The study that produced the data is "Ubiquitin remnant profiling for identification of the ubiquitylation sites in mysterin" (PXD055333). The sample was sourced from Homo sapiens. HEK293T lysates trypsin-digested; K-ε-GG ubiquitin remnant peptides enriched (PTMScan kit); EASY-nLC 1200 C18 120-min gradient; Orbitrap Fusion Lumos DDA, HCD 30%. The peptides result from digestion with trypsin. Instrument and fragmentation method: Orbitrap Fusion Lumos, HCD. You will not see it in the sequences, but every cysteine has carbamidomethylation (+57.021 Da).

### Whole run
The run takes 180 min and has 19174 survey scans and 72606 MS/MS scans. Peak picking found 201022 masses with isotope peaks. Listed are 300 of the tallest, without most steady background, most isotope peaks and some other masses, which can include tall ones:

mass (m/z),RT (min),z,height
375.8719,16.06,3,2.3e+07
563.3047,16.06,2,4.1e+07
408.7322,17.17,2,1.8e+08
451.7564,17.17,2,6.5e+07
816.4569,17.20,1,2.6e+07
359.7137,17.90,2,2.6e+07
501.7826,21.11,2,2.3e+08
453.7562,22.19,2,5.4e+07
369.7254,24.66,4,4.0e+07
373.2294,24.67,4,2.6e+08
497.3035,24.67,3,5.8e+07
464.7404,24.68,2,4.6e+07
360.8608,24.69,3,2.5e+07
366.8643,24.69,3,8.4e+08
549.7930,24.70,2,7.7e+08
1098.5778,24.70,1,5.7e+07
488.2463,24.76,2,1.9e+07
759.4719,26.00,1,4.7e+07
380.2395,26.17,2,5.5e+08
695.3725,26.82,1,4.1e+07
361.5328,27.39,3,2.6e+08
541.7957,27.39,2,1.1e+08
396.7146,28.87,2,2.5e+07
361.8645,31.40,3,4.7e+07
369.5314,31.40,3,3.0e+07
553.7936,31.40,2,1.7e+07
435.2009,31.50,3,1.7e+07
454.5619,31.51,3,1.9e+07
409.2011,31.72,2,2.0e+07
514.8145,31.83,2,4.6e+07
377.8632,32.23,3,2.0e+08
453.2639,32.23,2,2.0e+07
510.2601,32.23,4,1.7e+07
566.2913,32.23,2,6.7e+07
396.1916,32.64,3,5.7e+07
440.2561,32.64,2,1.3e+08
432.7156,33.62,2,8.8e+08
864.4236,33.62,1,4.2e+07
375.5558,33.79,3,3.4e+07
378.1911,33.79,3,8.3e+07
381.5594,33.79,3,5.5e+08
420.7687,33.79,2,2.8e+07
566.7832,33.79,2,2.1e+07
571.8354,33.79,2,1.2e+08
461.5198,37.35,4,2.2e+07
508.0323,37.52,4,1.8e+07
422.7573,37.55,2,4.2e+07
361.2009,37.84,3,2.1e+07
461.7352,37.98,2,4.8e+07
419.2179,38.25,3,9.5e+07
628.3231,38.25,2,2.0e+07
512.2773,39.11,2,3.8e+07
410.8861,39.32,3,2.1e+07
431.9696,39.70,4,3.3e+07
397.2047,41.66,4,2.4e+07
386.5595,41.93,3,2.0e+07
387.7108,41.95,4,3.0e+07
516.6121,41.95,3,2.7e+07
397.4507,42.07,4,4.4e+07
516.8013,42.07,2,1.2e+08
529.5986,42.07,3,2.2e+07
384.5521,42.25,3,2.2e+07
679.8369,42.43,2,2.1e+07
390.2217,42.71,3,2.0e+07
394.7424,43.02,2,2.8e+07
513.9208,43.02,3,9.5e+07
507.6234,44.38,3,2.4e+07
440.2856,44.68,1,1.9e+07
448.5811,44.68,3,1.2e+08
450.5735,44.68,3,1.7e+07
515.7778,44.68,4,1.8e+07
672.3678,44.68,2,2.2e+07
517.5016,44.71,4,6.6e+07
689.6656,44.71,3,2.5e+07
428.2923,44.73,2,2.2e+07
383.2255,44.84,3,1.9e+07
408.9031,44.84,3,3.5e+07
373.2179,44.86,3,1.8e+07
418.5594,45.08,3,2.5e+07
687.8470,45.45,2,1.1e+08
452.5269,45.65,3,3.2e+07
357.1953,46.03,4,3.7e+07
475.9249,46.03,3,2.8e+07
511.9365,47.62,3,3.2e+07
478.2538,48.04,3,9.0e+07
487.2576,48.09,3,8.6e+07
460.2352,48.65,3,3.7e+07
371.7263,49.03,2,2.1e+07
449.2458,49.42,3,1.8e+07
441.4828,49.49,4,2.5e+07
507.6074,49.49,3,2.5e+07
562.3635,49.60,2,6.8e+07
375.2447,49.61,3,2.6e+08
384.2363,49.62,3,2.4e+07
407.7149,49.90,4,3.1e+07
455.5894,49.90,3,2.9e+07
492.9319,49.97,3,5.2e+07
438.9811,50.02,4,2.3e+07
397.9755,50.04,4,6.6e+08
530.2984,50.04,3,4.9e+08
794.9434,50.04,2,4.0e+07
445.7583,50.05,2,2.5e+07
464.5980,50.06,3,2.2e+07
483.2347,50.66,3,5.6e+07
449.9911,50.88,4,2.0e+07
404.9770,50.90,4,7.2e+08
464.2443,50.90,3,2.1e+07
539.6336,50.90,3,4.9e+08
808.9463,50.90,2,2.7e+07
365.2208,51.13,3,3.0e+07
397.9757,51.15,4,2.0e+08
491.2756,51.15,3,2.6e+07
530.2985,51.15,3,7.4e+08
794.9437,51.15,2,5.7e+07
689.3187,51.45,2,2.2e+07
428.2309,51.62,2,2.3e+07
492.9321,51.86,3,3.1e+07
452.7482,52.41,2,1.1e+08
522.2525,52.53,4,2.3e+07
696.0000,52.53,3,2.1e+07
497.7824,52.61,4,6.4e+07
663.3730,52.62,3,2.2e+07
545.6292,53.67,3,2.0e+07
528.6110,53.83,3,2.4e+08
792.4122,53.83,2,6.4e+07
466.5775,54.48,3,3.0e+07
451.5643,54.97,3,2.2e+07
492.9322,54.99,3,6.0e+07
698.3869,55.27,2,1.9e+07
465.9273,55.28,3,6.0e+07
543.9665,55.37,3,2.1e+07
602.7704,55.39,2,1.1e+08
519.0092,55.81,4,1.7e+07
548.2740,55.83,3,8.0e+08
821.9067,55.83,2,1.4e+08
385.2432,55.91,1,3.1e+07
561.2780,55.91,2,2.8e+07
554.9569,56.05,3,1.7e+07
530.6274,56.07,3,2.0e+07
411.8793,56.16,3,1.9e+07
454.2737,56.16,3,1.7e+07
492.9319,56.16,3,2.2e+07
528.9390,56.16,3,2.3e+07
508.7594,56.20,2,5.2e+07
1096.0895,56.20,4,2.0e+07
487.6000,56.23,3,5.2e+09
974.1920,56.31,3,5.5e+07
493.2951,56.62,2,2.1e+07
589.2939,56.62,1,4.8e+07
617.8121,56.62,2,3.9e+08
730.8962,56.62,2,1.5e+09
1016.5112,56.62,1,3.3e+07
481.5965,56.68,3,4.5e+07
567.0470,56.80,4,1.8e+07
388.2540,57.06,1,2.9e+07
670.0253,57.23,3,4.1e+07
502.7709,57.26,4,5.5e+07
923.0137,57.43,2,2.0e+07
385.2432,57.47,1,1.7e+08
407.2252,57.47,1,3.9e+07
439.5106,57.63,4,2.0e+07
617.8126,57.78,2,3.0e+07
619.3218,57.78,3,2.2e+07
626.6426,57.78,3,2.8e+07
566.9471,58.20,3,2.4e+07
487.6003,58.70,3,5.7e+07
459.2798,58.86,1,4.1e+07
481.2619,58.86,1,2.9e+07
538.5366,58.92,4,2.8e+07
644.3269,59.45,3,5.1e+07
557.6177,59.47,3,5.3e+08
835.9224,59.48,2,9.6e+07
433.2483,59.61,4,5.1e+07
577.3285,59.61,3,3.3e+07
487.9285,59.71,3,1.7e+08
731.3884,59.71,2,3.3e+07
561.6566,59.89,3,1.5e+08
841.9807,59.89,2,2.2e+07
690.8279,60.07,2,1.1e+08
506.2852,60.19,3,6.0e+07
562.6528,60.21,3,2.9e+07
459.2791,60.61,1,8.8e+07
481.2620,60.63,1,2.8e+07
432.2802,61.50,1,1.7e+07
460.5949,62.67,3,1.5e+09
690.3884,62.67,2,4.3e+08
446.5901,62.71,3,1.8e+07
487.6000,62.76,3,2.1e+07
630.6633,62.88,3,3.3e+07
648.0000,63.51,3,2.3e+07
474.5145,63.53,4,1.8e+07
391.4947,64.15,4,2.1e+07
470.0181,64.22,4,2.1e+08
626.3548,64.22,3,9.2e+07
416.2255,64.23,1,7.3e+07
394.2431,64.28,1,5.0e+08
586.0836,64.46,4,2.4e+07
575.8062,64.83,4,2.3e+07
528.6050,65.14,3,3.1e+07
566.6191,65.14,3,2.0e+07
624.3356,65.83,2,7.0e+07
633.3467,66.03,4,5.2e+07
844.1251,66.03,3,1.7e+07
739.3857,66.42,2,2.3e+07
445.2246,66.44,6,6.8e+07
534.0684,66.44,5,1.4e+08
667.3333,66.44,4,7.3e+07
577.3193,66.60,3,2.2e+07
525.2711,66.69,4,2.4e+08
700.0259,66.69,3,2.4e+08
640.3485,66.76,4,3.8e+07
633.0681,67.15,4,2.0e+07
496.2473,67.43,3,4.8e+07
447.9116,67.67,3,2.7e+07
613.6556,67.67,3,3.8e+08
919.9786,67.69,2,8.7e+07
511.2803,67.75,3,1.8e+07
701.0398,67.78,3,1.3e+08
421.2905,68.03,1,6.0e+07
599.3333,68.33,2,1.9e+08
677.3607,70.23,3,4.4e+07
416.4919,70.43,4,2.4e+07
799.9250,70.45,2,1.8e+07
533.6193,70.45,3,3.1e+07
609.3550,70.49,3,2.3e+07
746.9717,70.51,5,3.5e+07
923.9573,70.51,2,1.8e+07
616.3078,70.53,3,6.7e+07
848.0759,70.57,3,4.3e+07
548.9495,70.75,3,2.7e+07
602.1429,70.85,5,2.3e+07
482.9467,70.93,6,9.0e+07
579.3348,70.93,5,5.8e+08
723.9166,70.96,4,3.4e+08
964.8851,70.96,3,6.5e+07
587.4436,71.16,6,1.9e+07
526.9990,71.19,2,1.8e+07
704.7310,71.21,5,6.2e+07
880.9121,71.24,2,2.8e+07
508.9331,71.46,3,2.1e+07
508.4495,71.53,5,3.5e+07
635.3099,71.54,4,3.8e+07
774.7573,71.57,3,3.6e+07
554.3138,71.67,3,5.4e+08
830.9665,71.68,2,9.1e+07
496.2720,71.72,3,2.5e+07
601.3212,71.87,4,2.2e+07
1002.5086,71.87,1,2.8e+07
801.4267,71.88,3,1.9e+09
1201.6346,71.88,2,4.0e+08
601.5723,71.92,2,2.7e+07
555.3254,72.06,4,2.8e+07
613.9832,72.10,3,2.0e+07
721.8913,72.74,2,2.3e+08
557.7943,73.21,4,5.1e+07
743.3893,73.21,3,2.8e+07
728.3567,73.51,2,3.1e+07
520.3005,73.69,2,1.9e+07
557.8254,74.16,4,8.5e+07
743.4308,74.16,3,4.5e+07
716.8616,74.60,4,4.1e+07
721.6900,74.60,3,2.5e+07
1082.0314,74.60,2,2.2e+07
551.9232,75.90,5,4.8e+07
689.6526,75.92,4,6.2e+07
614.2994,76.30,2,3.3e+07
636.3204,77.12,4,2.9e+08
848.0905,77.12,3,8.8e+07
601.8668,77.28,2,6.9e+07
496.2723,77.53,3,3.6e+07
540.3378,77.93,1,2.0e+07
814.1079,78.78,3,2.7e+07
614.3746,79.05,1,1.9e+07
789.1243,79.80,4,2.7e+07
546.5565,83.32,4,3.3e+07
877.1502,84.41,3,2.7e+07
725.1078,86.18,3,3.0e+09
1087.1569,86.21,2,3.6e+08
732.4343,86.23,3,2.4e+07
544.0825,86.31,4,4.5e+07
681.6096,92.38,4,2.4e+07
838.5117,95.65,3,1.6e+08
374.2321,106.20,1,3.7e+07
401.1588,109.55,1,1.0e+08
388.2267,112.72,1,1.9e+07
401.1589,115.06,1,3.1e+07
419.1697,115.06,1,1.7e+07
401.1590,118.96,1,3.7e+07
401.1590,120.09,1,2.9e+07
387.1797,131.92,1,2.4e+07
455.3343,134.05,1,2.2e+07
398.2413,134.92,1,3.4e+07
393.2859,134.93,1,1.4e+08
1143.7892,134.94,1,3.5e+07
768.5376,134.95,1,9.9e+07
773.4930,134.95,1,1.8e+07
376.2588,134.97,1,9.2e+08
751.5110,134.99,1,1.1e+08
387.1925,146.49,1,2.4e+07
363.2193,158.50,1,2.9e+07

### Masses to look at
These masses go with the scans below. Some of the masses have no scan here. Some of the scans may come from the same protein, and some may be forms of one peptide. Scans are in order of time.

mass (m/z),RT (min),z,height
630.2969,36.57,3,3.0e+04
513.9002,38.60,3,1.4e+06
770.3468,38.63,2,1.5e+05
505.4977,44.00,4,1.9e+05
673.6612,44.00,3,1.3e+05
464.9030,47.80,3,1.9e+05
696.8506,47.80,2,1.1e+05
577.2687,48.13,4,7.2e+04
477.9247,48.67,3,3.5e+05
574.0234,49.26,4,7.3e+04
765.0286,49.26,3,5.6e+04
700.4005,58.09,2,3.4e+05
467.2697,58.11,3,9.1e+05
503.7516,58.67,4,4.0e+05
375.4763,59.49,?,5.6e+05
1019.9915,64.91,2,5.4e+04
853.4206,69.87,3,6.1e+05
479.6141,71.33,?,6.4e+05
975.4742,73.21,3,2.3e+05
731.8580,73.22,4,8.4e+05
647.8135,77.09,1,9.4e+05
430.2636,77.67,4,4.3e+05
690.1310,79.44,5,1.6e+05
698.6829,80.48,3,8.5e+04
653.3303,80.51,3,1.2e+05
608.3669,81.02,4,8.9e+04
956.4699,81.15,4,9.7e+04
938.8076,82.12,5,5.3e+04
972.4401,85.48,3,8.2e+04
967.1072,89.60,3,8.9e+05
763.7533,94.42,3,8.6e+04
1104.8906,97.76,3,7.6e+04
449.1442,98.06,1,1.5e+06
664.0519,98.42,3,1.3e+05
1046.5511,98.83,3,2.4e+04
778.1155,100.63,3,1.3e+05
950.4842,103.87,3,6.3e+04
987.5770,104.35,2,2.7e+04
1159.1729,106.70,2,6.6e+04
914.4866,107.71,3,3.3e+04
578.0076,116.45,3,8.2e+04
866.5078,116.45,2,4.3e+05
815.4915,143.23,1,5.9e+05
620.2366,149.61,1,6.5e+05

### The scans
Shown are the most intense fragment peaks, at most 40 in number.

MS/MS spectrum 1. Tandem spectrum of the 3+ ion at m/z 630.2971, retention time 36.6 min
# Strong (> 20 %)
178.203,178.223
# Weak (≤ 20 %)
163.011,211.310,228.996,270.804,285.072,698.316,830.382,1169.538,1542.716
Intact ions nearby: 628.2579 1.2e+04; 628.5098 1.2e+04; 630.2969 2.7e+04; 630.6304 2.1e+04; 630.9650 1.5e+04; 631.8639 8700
Labelled peaks: y9+ (1169.538), b10++ (698.316)
Likeliest peptide: QWK[GG]YDGEM[Oxidation]LNRYR (possible, 60%); another sequence or form (possible, 40%)

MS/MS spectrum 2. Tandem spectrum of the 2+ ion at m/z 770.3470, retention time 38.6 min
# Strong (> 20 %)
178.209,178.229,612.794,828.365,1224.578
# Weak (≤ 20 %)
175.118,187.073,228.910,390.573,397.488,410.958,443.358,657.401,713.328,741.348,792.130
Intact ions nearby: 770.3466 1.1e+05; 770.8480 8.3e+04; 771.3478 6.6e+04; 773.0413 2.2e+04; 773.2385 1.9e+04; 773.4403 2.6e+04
Labelled peaks: y1+ +R (175.118), y6+ (741.348), y7+ +S (828.365), y10+ +PGK[GG] (1224.578), y10++ (612.794), b2+ +GE (187.073)
Likeliest peptide: GEEPGK[GG]SCGYSVR (probable, 90%)

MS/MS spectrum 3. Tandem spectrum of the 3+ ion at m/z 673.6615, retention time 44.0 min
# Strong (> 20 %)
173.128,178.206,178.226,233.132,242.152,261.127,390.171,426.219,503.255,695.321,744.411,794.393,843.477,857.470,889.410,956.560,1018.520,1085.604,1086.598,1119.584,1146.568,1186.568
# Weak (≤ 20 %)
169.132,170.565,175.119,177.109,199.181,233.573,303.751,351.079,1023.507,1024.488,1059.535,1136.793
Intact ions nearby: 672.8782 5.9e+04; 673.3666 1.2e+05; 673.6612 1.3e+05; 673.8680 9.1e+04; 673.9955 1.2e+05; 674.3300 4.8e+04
Labelled peaks: y1+ +R (175.119), y3+ +HN (426.219), y6+ +GPD (695.321), y7+ +V (794.393), y9+ +TQ (1023.507), y10+ +Y (1186.568), y14++ (889.410), b2+ +IQ (242.152), y9-H2O++ (503.255)
Likeliest peptide: IQGEYK[GG]YTQVGPDHNR (probable, 90%)

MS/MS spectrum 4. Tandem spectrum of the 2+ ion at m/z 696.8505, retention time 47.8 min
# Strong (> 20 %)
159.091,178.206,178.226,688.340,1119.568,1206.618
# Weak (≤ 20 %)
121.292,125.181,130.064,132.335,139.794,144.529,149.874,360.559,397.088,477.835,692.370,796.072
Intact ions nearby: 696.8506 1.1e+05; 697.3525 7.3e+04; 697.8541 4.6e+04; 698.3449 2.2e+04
Labelled peaks: y6+ (692.370), y9+ +NAK[GG] (1119.568), y10+ +S (1206.618), p-NH3++ (688.340), W immonium (159.091)
Likeliest peptide: WSNAK[GG]MEIATK (probable, 85%); another sequence or form (unlikely, 15%)

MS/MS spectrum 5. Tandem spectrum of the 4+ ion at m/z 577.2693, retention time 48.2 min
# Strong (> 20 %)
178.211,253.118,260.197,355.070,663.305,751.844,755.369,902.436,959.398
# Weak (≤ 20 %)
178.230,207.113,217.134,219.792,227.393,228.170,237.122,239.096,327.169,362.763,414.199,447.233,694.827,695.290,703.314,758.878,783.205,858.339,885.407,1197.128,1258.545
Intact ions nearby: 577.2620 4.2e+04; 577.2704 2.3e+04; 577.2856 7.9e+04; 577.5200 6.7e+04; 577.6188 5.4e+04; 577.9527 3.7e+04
Labelled peaks: nothing assigned
Likeliest peptide: no peptide assigned

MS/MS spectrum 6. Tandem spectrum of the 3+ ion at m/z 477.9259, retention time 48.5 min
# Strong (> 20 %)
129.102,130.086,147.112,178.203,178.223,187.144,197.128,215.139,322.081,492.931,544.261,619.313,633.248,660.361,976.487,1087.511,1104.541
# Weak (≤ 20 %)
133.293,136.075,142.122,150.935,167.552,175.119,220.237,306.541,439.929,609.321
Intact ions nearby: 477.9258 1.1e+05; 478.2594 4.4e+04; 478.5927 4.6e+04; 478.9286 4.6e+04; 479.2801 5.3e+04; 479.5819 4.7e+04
Labelled peaks: y1+ +K (147.112), y5+ (619.313), y7+ +DK[GG] (976.487), y8+ +Q (1104.541), y9++ +L (609.321), b2+ +IT (215.139), y1-H2O+ (129.102), y1-NH3+ (130.086), y8-NH3+ (1087.511), y8-NH3++ (544.261), b2-H2O+ (197.128), a2+ (187.144)
Likeliest peptide: ITLQDK[GG]QNMVK (confident, 99%)

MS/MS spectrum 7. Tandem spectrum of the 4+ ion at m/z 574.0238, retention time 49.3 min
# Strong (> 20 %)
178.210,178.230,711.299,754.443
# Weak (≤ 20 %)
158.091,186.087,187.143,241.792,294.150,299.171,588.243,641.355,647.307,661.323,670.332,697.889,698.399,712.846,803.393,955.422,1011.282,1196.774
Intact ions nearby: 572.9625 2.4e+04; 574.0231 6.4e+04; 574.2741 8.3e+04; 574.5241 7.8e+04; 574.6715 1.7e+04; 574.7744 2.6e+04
Labelled peaks: y2+ +M[Oxidation]K (294.150), y6+ (711.299), y8+ +PF (955.422), b2+ +NA (186.087), b3+ +L (299.171), b11-NH3++ (661.323), a2+ (158.091)
Likeliest peptide: NALIHK[GG]SSVNCPFSSQDM[Oxidation]K (probable, 90%)

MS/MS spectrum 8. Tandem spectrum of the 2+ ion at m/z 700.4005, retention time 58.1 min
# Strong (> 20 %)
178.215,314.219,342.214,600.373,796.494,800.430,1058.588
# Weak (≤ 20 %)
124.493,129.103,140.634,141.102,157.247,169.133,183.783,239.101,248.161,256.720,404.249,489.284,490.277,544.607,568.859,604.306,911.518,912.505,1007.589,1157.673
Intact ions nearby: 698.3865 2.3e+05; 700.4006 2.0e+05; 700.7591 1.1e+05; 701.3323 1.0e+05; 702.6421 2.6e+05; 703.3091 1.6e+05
Labelled peaks: y2+ +TK (248.161), y4+ +GV (404.249), y6+ +PV (600.373), y8+ +PV (796.494), y9+ +D (911.518), y10+ +F (1058.588), b2+ +K[GG]V (342.214), b3+ +F (489.284), b4+ +D (604.306), b6+ +PV (800.430), y1-H2O+ (129.103), a2+ (314.219)
Likeliest peptide: K[GG]VFDPVPVGVTK (confident, 99%)

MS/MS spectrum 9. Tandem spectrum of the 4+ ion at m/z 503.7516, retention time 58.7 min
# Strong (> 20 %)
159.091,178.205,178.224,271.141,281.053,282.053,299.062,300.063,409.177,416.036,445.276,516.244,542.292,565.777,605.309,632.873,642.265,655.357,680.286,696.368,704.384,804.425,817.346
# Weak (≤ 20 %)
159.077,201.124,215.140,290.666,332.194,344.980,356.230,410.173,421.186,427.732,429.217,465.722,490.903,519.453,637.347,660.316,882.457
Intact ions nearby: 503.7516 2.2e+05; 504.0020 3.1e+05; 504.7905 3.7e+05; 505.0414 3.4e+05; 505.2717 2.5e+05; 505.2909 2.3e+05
Labelled peaks: y4+ (421.186), y7+ +GMA (680.286), y8+ +H (817.346), y8++ (409.177), y9++ +I (465.722), y10++ +T (516.244), y11++ +V (565.777), y14+++ +PGW (490.903), b2+ +LK[GG] (356.230), b4+ +GE (542.292), b6+ +PG (696.368), b7+ +W (882.457), int VT (201.124), int TI (215.140), W immonium (159.091)
Likeliest peptide: LK[GG]GEPGWVTIHGMAGCGK (confident, 99%)

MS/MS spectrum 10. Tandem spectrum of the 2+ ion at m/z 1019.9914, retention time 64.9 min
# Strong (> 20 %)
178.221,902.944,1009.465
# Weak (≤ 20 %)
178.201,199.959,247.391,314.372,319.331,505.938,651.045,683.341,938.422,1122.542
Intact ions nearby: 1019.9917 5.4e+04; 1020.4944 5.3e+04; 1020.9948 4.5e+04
Labelled peaks: y9+ (938.422), y10+ +A (1009.465), y11+ +L (1122.542), y16++ (902.944), int PDDK[GG]L (683.341)
Likeliest peptide: FSPDDK[GG]LLASCSADGTLK (possible, 60%); another sequence or form (possible, 40%)

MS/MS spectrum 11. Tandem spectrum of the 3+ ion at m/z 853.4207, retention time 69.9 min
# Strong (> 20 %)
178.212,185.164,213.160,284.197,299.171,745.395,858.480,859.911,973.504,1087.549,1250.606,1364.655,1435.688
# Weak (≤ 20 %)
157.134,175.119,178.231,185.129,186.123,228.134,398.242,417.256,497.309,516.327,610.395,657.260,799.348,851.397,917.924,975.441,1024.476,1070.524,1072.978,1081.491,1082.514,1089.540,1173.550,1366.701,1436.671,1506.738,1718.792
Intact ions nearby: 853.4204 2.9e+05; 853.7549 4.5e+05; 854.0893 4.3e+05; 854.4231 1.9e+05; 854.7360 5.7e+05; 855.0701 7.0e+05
Labelled peaks: y1+ +R (175.119), y2+ +K[GG] (417.256), y3+ +V (516.327), y5+ +ND (745.395), y6+ +I (858.480), y7+ +D (973.504), y8+ +N (1087.549), y9+ +Y (1250.606), y10+ +N (1364.655), y11+ +A (1435.688), y12+ +A (1506.738), y14+ +PD (1718.792), y14++ (859.911), y17++ +VDD (1024.476), y18++ +N (1081.491), y20++ +AI (1173.550), b2+ +VI (213.160), b3+ +A (284.197), b6+ +INV (610.395), y8-NH3+ (1070.524), y14-NH3++ (851.397), y18-NH3++ (1072.978), a2+ (185.164), int IA-CO (157.134), int IA (185.129), int IN (228.134), int AIN (299.171), int AINV (398.242)
Likeliest peptide: VIAINVDDPDAANYNDINDVK[GG]R (confident, 99%)

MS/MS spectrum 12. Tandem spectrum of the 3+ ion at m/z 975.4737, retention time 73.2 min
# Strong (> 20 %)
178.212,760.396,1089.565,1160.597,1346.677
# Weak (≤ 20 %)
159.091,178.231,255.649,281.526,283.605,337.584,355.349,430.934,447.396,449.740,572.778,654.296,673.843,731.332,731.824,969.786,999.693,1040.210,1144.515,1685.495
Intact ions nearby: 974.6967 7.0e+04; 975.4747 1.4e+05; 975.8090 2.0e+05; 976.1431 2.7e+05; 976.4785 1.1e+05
Labelled peaks: y6+ (760.396), y8+ +SK[GG] (1089.565), y9+ +A (1160.597), y10+ +W (1346.677), y10++ (673.843), b10+ (1144.515), b11++ +Y (654.296), b13-H2O++ (731.332), b13-NH3++ (731.824), p-NH3+++ (969.786), W immonium (159.091)
Likeliest peptide: LFTAHNNMTNYATVWASK[GG]TNLEQR (probable, 90%)

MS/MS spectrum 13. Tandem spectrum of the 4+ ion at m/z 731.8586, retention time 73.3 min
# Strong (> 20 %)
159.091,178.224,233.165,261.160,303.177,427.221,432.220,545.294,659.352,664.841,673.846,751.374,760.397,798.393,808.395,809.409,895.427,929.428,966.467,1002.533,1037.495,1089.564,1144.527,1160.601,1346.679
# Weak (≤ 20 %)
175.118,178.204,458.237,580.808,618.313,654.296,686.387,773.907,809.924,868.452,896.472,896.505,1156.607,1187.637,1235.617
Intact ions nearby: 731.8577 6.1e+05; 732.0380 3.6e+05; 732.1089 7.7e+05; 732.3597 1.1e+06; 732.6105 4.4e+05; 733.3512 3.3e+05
Same neutral mass as scan 12, at another charge and at about the same time. Shared peaks include scan 12's b10+, b11++, y6+, y8+, y9+, y10+ and y10++.
Labelled peaks: y1+ +R (175.118), y2+ +Q (303.177), y3+ +E (432.220), y5+ +NL (659.352), y6+ +T (760.397), y7+ +K[GG] (1002.533), y8+ +S (1089.564), y9+ +A (1160.601), y9++ (580.808), y10+ +W (1346.679), y10++ (673.846), y12++ +TV (773.907), y13++ +A (809.409), b2+ +LF (261.160), b7+ (798.393), b8+ +M (929.428), b10+ +TN (1144.527), b11++ +Y (654.296), y10-H2O++ (664.841), a2+ (233.165), int K[GG]TN (458.237), W immonium (159.091)
Likeliest peptide: LFTAHNNMTNYATVWASK[GG]TNLEQR (confident, 99%)

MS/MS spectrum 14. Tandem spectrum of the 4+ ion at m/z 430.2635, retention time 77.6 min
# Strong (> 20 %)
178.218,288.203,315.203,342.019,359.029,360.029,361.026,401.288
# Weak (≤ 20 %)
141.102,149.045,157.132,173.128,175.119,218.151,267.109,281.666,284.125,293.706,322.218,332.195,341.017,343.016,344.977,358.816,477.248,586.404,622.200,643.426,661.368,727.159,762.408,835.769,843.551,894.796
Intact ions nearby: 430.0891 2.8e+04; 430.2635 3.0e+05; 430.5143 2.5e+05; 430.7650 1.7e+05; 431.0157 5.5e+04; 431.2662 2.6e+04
Labelled peaks: y1+ +R (175.119), y2+ +L (288.203), y3+ +L (401.288), y4+ +K[GG] (643.426), y4++ (322.218), b7+ (762.408), int PLHE (477.248), int PLHEIA (661.368)
Likeliest peptide: TPLHEIALSIK[GG]LLR (probable, 90%)

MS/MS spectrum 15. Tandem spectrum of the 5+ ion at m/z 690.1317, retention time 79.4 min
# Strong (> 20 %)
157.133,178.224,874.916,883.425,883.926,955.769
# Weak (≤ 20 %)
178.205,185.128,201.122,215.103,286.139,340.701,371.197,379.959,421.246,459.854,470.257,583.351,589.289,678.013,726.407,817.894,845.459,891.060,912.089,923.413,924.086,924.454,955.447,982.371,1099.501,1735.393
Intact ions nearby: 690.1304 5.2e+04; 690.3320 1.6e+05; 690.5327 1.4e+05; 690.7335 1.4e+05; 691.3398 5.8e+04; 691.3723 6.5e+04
Labelled peaks: y6+ (924.454), y13++ (883.425), y13+++ (589.289), y23+++ (955.447), b2+ +AI (185.128), b5+ +VDA (470.257), b6+ +L (583.351), y13-NH3++ (874.916), a2+ (157.133), int VDA (286.139), y13++ isotope (883.926)
Likeliest peptide: AIVDALPPPCESACTVPTDVDKWFHHQK[GG]N (possible, 55%); AIVDALPPPCESACTVPTDVDK[GG]WFHHQKN (unlikely, 5%); another sequence or form (possible, 40%)
The peaks do not settle the modification site.

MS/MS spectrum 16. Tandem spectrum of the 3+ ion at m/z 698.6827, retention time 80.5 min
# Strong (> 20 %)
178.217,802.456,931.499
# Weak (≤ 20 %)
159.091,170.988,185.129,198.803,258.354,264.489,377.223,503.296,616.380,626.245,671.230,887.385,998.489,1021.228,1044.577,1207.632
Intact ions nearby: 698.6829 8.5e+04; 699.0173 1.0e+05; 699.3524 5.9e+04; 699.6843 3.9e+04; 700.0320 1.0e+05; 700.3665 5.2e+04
Labelled peaks: y3+ +NK[GG]K (503.296), y4+ +I (616.380), y5+ +W (802.456), y6+ +E (931.499), y7+ +L (1044.577), y8+ +Y (1207.632), b8+ (887.385), b6-NH3+ (626.245), W immonium (159.091)
Likeliest peptide: QEVDNGMLYLEWINK[GG]K (probable, 90%)

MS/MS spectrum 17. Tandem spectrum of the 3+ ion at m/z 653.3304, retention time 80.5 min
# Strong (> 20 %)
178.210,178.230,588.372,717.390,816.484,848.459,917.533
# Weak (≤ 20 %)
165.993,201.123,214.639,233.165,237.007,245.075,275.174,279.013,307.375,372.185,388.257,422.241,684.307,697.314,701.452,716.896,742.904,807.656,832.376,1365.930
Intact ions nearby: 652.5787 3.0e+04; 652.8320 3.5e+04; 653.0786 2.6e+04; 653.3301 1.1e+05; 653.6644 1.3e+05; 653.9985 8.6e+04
Labelled peaks: y2+ +QK (275.174), y3+ +L (388.257), y5+ +SI (588.372), y6+ +L (701.452), y7+ +D (816.484), y8+ +T (917.533), b2+ +ED (245.075), y13-H2O++ (848.459), b5-H2O+ (697.314)
Likeliest peptide: EDIK[GG]DYYTDLSILQK (confident, 99%)

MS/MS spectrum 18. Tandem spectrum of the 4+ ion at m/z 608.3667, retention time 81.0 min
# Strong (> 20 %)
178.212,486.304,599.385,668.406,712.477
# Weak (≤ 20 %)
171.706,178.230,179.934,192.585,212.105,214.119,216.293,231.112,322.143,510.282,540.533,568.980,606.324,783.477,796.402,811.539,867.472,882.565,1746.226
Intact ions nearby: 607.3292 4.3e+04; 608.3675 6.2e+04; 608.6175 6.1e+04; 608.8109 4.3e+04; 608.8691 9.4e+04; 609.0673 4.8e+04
Labelled peaks: nothing assigned
Likeliest peptide: no confident match

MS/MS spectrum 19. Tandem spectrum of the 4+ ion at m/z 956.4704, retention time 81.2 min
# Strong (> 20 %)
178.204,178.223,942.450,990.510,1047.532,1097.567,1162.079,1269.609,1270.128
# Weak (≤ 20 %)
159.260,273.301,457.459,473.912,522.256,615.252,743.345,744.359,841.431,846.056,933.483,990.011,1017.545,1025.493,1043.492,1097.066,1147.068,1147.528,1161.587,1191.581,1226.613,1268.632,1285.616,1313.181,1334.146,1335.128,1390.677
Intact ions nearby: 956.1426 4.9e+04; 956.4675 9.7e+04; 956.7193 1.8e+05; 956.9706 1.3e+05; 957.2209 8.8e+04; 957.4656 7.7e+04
Labelled peaks: y16++ (933.483), y17++ +L (990.011), y18++ +D (1047.532), y19++ +V (1097.066), y20++ +E (1161.587), y22++ +SE (1269.609), y23++ +E (1334.146), y24++ +L (1390.677), b6+ (743.345), b8+ +QA (942.450), b9+ +T (1043.492), b9++ (522.256), b11+ +LE (1285.616), b9-H2O+ (1025.493), y19++ isotope (1097.567), y20++ isotope (1162.079)
Likeliest peptide: KEEQEVQATLESEEVDLNAGLHGNWTLENAK[GG]AR (probable, 90%)

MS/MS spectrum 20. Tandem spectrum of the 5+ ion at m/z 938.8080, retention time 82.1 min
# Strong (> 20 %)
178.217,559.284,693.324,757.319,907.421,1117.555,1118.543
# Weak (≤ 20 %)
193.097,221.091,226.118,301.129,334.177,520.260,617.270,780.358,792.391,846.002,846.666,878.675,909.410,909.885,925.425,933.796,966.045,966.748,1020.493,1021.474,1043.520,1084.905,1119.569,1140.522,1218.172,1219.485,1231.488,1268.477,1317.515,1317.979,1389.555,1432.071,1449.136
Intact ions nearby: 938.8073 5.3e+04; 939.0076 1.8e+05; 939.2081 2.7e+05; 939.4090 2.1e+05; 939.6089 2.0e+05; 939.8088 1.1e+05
Labelled peaks: y6+ (693.324), y7+ +V (792.391), y8+ +D (907.421), y9+ +I (1020.493), y10+ +P (1117.555), y10++ (559.284), y31+++ (1218.172), b2+ +GY (221.091), b3+ +I (334.177), b4+ +W (520.260), b8+ (925.425), b5-NH3+ (617.270), b9-NH3+ (1021.474), b10-NH3+ (1118.543), a2+ (193.097), int PQ (226.118), int WN (301.129), int PQTWED (757.319)
Likeliest peptide: GYIWNYGAIPQTWEDPGHNDK[GG]HTGCCGDNDPIDVCEIGSK (probable, 90%)

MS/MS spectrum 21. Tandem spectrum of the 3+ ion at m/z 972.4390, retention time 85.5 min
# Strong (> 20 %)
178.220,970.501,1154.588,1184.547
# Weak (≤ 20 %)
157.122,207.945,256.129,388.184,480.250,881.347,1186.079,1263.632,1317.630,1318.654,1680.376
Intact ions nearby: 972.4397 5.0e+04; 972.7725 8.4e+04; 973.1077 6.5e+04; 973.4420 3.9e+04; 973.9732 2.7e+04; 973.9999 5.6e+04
Labelled peaks: y4+ (480.250), y8+ (970.501), y10+ +PS (1154.588), y11+ +Y (1317.630), y19++ (1184.547), b4+ (388.184), b14++ (881.347), b3-H2O+ (256.129)
Likeliest peptide: SSVNCPFSSQDM[Oxidation]K[GG]YPSPFFVFGEK (probable, 90%)

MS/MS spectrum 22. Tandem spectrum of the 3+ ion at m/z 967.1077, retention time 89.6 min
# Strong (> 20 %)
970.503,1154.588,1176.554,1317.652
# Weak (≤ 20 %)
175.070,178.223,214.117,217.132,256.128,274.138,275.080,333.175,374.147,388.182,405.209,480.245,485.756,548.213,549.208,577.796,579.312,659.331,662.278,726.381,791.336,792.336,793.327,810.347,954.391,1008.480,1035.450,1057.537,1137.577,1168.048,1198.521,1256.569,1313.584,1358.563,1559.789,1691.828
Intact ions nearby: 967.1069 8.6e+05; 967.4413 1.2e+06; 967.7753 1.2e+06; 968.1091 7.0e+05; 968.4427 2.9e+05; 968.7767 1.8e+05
Against scan 21, the neutral mass is about 15.99 Da lighter. The peaks in common include scan 21's b4+, y4+, y8+, y10+ and y11+. Moved by the same mass, divided by the ion's charge: that scan's y19++ to 1176.554.
Labelled peaks: y3+ +GEK (333.175), y4+ +F (480.245), y5+ +V (579.312), y6+ +F (726.381), y8+ +PF (970.503), y8++ (485.756), y9+ +S (1057.537), y10+ +P (1154.588), y10++ (577.796), y11+ +Y (1317.652), y11++ (659.331), y12+ +K[GG] (1559.789), y19++ (1176.554), y20++ +C (1256.569), y21++ +N (1313.584), b2+ +SS (175.070), b3+ +V (274.138), b4+ +N (388.182), b5+ +C (548.213), b7+ +PF (792.336), y19-NH3++ (1168.048), b3-H2O+ (256.128), int VN (214.117), int NC (275.080), int VNC (374.147), int PFSSQD (662.278)
Likeliest peptide: SSVNCPFSSQDMK[GG]YPSPFFVFGEK (confident, 99%)

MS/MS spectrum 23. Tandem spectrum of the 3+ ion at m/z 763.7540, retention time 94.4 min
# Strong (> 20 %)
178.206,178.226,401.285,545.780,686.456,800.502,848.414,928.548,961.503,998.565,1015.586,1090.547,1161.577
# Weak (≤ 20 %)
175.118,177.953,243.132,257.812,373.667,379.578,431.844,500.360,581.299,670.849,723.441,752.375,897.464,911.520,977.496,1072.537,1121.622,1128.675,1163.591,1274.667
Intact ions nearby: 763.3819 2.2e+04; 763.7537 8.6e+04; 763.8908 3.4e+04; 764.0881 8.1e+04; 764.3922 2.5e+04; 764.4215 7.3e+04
Labelled peaks: y1+ +R (175.118), y3+ +II (401.285), y4+ +V (500.360), y6+ +SV (686.456), y7+ +N (800.502), y8+ +Q (928.548), y9+ +S (1015.586), y10+ +I (1128.675), b6+ (848.414), b7+ +L (961.503), b8+ +E (1090.547), b8++ (545.780), b9+ +A (1161.577), b9++ (581.299), b10+ +I (1274.667), y8-NH3+ (911.520), y9-NH3+ (998.565), b8-H2O+ (1072.537)
Likeliest peptide: K[GG]FESEILEAISQNSVVIIR (confident, 99%)

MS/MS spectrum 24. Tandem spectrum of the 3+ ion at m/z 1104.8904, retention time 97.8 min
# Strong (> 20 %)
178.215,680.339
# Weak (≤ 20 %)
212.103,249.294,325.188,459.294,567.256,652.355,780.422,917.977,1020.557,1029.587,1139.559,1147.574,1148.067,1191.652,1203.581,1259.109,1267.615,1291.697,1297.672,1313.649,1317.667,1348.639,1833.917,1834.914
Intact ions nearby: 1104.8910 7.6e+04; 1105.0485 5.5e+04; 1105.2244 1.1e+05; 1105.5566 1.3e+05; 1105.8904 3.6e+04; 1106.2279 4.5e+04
Labelled peaks: y4+ (459.294), y9+ (1191.652), y15+ (1833.917), y20++ (1203.581), y21++ +Q (1267.615), b5+ (567.256), b6+ +I (680.339), b9+ +VQL (1020.557), y21-NH3++ (1259.109), int PNI (325.188), y15+ isotope (1834.914)
Likeliest peptide: [Gln->pyro-Glu]-QPFPNIVQLGLCEPETSEVYQQAK[GG]LQAK (probable, 90%)

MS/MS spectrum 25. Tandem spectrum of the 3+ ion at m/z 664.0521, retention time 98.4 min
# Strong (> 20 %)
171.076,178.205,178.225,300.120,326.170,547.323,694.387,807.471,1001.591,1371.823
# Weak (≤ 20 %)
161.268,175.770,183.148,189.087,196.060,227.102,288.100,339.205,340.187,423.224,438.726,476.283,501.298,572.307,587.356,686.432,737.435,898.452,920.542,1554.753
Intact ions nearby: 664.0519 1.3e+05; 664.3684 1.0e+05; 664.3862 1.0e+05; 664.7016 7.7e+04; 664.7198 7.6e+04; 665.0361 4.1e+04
Labelled peaks: y3+ +SK[GG]K (476.283), y4+ +A (547.323), y5+ +F (694.387), y6+ +L (807.471), y7+ +L (920.542), y11+ (1371.823), y11++ (686.432), b3-H2O+ (288.100), int PLQ (339.205)
Likeliest peptide: GM[Oxidation]TLVTPLQLLLFASK[GG]K (probable, 85%); GM[Oxidation]TLVTPLQLLLFASKK[GG] (unlikely, 5%)
The peaks do not settle the modification site.

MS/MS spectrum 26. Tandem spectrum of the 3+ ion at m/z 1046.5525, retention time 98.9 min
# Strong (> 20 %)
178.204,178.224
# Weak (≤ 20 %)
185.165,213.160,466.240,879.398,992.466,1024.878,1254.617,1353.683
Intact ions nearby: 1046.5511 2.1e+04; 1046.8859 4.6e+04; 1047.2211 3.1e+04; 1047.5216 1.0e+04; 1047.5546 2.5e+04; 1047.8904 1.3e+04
Labelled peaks: y6+ (879.398), y9+ +YVI (1254.617), y10+ +V (1353.683), b2+ +VI (213.160), a2+ (185.165)
Likeliest peptide: VILSTNIAETSITINDVVYVIDSCK[GG]QK (possible, 55%); another sequence or form (possible, 45%)

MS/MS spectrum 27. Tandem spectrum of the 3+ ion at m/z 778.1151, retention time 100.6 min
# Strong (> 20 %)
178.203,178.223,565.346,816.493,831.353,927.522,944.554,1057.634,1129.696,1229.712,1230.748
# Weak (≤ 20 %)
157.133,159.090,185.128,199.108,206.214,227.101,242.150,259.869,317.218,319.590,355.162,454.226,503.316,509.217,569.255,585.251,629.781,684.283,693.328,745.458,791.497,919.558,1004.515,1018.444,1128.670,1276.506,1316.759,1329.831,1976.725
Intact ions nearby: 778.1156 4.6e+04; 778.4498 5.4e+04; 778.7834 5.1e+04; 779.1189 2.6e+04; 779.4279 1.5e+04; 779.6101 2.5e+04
Labelled peaks: y7+ (791.497), y8+ +Q (919.558), y10+ +PL (1129.696), y10++ (565.346), y11+ +T (1230.748), y12+ +V (1329.831), b2+ +AI (185.128), a2+ (157.133)
Likeliest peptide: AISAK[GG]GM[Oxidation]TLVTPLQLLLFASK (probable, 90%)

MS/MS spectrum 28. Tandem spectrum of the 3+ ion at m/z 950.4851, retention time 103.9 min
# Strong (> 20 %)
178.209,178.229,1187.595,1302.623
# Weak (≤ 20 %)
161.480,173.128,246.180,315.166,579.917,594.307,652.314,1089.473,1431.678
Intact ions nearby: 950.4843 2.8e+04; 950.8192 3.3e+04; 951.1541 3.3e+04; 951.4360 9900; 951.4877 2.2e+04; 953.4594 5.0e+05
Labelled peaks: y2+ +VK (246.180), y10+ (1187.595), y10++ (594.307), y11+ +D (1302.623), y12+ +E (1431.678), b3+ +SIN (315.166), a2+ (173.128)
Likeliest peptide: SINVK[GG]QFFLNLEDPQEDMEVIVK (possible, 60%); another sequence or form (possible, 40%)

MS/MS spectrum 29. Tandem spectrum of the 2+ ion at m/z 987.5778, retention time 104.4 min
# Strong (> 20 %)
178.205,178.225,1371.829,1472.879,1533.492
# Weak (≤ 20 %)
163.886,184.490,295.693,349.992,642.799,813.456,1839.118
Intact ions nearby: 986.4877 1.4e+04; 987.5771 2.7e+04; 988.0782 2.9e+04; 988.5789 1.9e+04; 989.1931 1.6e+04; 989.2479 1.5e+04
Labelled peaks: y11+ (1371.829), y12+ +T (1472.879), b8+ (813.456)
Likeliest peptide: GMTLVTPLQLLLFASK[GG]K (possible, 50%); GMTLVTPLQLLLFASKK[GG] (unlikely, 10%); another sequence or form (possible, 40%)
The peaks do not settle the modification site.

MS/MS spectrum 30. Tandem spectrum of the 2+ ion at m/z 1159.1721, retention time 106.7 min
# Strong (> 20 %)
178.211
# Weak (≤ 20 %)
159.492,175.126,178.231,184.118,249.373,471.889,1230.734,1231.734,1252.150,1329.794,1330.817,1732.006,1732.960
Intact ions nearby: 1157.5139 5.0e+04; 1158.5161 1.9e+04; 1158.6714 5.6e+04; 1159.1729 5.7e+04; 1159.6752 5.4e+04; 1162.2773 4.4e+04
Labelled peaks: y11+ (1230.734), y12+ +V (1329.794), y16+ (1732.006), y11+ isotope (1231.734)
Likeliest peptide: AISAK[GG]GMTLVTPLQLLLFASK at M+1 (possible, 60%); another sequence or form (possible, 40%)

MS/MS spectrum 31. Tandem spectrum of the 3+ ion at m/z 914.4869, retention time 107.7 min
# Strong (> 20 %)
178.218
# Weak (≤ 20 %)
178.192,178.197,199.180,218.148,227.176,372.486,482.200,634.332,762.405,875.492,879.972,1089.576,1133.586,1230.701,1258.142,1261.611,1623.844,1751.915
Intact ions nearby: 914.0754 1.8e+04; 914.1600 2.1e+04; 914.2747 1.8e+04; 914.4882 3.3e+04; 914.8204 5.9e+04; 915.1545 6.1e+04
Labelled peaks: y2+ +AK (218.148), y6+ (634.332), y7+ +Q (762.405), y8+ +L (875.492), y10+ +K[GG]I (1230.701), y14+ (1751.915), y18++ (1089.576), y21++ +SYS (1258.142), b2+ +LL (227.176), a2+ (199.180)
Likeliest peptide: LLSYSPESLQYMVK[GG]ILQTSIDAK (probable, 90%)

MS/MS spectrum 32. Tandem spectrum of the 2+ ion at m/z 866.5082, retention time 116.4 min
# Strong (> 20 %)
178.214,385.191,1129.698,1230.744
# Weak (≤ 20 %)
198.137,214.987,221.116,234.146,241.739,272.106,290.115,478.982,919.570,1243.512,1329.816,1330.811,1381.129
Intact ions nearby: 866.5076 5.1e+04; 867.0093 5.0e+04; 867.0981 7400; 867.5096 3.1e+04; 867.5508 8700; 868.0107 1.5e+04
Against scan 27, the neutral mass is about 600.32 Da lighter. The peaks in common include scan 27's y8+, y10+, y11+ and y12+.
Labelled peaks: y2+ +SK (234.146), y8+ (919.570), y10+ +PL (1129.698), y11+ +T (1230.744), y12+ +V (1329.816), b3+ +GMT (290.115), b3-H2O+ (272.106), b4-H2O+ (385.191), y12+ isotope (1330.811)
Likeliest peptide: GMTLVTPLQLLLFASK (probable, 90%)

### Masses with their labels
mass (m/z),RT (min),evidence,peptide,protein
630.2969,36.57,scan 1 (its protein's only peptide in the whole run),QWK[GG]YDGEM[Oxidation]LNRYR (uncertain),"TEP1, if the peptide is right (rests on one peptide)"
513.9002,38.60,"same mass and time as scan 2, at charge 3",GEEPGK[GG]SCGYSVR,DHX9
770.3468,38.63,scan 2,GEEPGK[GG]SCGYSVR,DHX9
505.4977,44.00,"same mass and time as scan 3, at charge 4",IQGEYK[GG]YTQVGPDHNR,DHX9
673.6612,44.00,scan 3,IQGEYK[GG]YTQVGPDHNR,DHX9
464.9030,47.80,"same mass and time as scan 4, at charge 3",WSNAK[GG]MEIATK,PPA1
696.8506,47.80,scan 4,WSNAK[GG]MEIATK,PPA1
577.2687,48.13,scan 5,unassigned,-
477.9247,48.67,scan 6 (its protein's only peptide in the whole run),ITLQDK[GG]QNMVK,SNX9 (rests on one peptide)
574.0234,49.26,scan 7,NALIHK[GG]SSVNCPFSSQDM[Oxidation]K,DHX9
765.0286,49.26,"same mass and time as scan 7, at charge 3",NALIHK[GG]SSVNCPFSSQDM[Oxidation]K,DHX9
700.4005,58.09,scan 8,K[GG]VFDPVPVGVTK,DHX9
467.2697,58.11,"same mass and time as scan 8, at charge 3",K[GG]VFDPVPVGVTK,DHX9
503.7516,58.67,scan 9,LK[GG]GEPGWVTIHGMAGCGK,APAF1
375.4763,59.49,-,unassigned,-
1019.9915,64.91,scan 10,FSPDDK[GG]LLASCSADGTLK (uncertain),"APAF1, if the peptide is right"
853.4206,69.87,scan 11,VIAINVDDPDAANYNDINDVK[GG]R,PPA1
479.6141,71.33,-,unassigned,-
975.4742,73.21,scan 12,LFTAHNNMTNYATVWASK[GG]TNLEQR,DHX9
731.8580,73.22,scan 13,LFTAHNNMTNYATVWASK[GG]TNLEQR,DHX9
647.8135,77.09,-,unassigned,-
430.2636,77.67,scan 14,TPLHEIALSIK[GG]LLR,DHX9
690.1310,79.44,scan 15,AIVDALPPPCESACTVPTDVDKWFHHQK[GG]N (uncertain),"PPA1, if the peptide is right"
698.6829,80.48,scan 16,QEVDNGMLYLEWINK[GG]K,APAF1
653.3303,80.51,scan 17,EDIK[GG]DYYTDLSILQK,APAF1
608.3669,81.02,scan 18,unassigned,-
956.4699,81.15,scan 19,KEEQEVQATLESEEVDLNAGLHGNWTLENAK[GG]AR,DHX9
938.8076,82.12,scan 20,GYIWNYGAIPQTWEDPGHNDK[GG]HTGCCGDNDPIDVCEIGSK,PPA1
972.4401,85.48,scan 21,SSVNCPFSSQDM[Oxidation]K[GG]YPSPFFVFGEK,DHX9
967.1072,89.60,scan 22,SSVNCPFSSQDMK[GG]YPSPFFVFGEK,DHX9
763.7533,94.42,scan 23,K[GG]FESEILEAISQNSVVIIR,DHX9
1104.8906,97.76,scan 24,[Gln->pyro-Glu]-QPFPNIVQLGLCEPETSEVYQQAK[GG]LQAK,APAF1
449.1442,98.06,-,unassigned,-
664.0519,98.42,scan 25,GM[Oxidation]TLVTPLQLLLFASK[GG]K (site uncertain),DHX9
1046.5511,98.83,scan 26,VILSTNIAETSITINDVVYVIDSCK[GG]QK (uncertain),"DHX9, if the peptide is right"
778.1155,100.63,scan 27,AISAK[GG]GM[Oxidation]TLVTPLQLLLFASK,DHX9
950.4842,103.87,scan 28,SINVK[GG]QFFLNLEDPQEDMEVIVK (uncertain),"APAF1, if the peptide is right"
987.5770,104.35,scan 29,GMTLVTPLQLLLFASK[GG]K (only a guess),"DHX9, if the peptide is right"
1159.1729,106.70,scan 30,AISAK[GG]GMTLVTPLQLLLFASK at M+1 (uncertain),"DHX9, if the peptide is right"
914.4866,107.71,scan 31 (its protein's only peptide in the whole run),LLSYSPESLQYMVK[GG]ILQTSIDAK,THADA (rests on one peptide)
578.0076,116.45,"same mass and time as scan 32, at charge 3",GMTLVTPLQLLLFASK,DHX9
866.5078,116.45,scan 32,GMTLVTPLQLLLFASK,DHX9
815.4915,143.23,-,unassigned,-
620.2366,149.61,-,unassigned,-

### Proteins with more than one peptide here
- Scans 2, 3, 7, 8, 12, 13, 14, 19, 21, 22, 23, 25, 27 and 32: 12 peptides of ATP-dependent RNA helicase A (DHX9, Q08211). These scans cover residues 152-184, 194-209, 392-410, 462-474, 697-708, 738-761, 796-809, 1019-1048 and 1053-1074 of its 1270 residues. Scans 26, 29 and 30 may belong here too.
- Scans 4, 11 and 20: 3 peptides of Inorganic pyrophosphatase (PPA1, Q15181). These scans cover residues 53-63, 89-128 and 156-177 of its 289 residues. Scan 15 may belong here too.
- Scans 9, 16, 17 and 24: 4 peptides of Apoptotic protease-activating factor 1 (APAF1, O14727). These scans cover residues 143-160, 377-391 and 558-601 of its 1248 residues. Scans 10 and 28 may belong here too.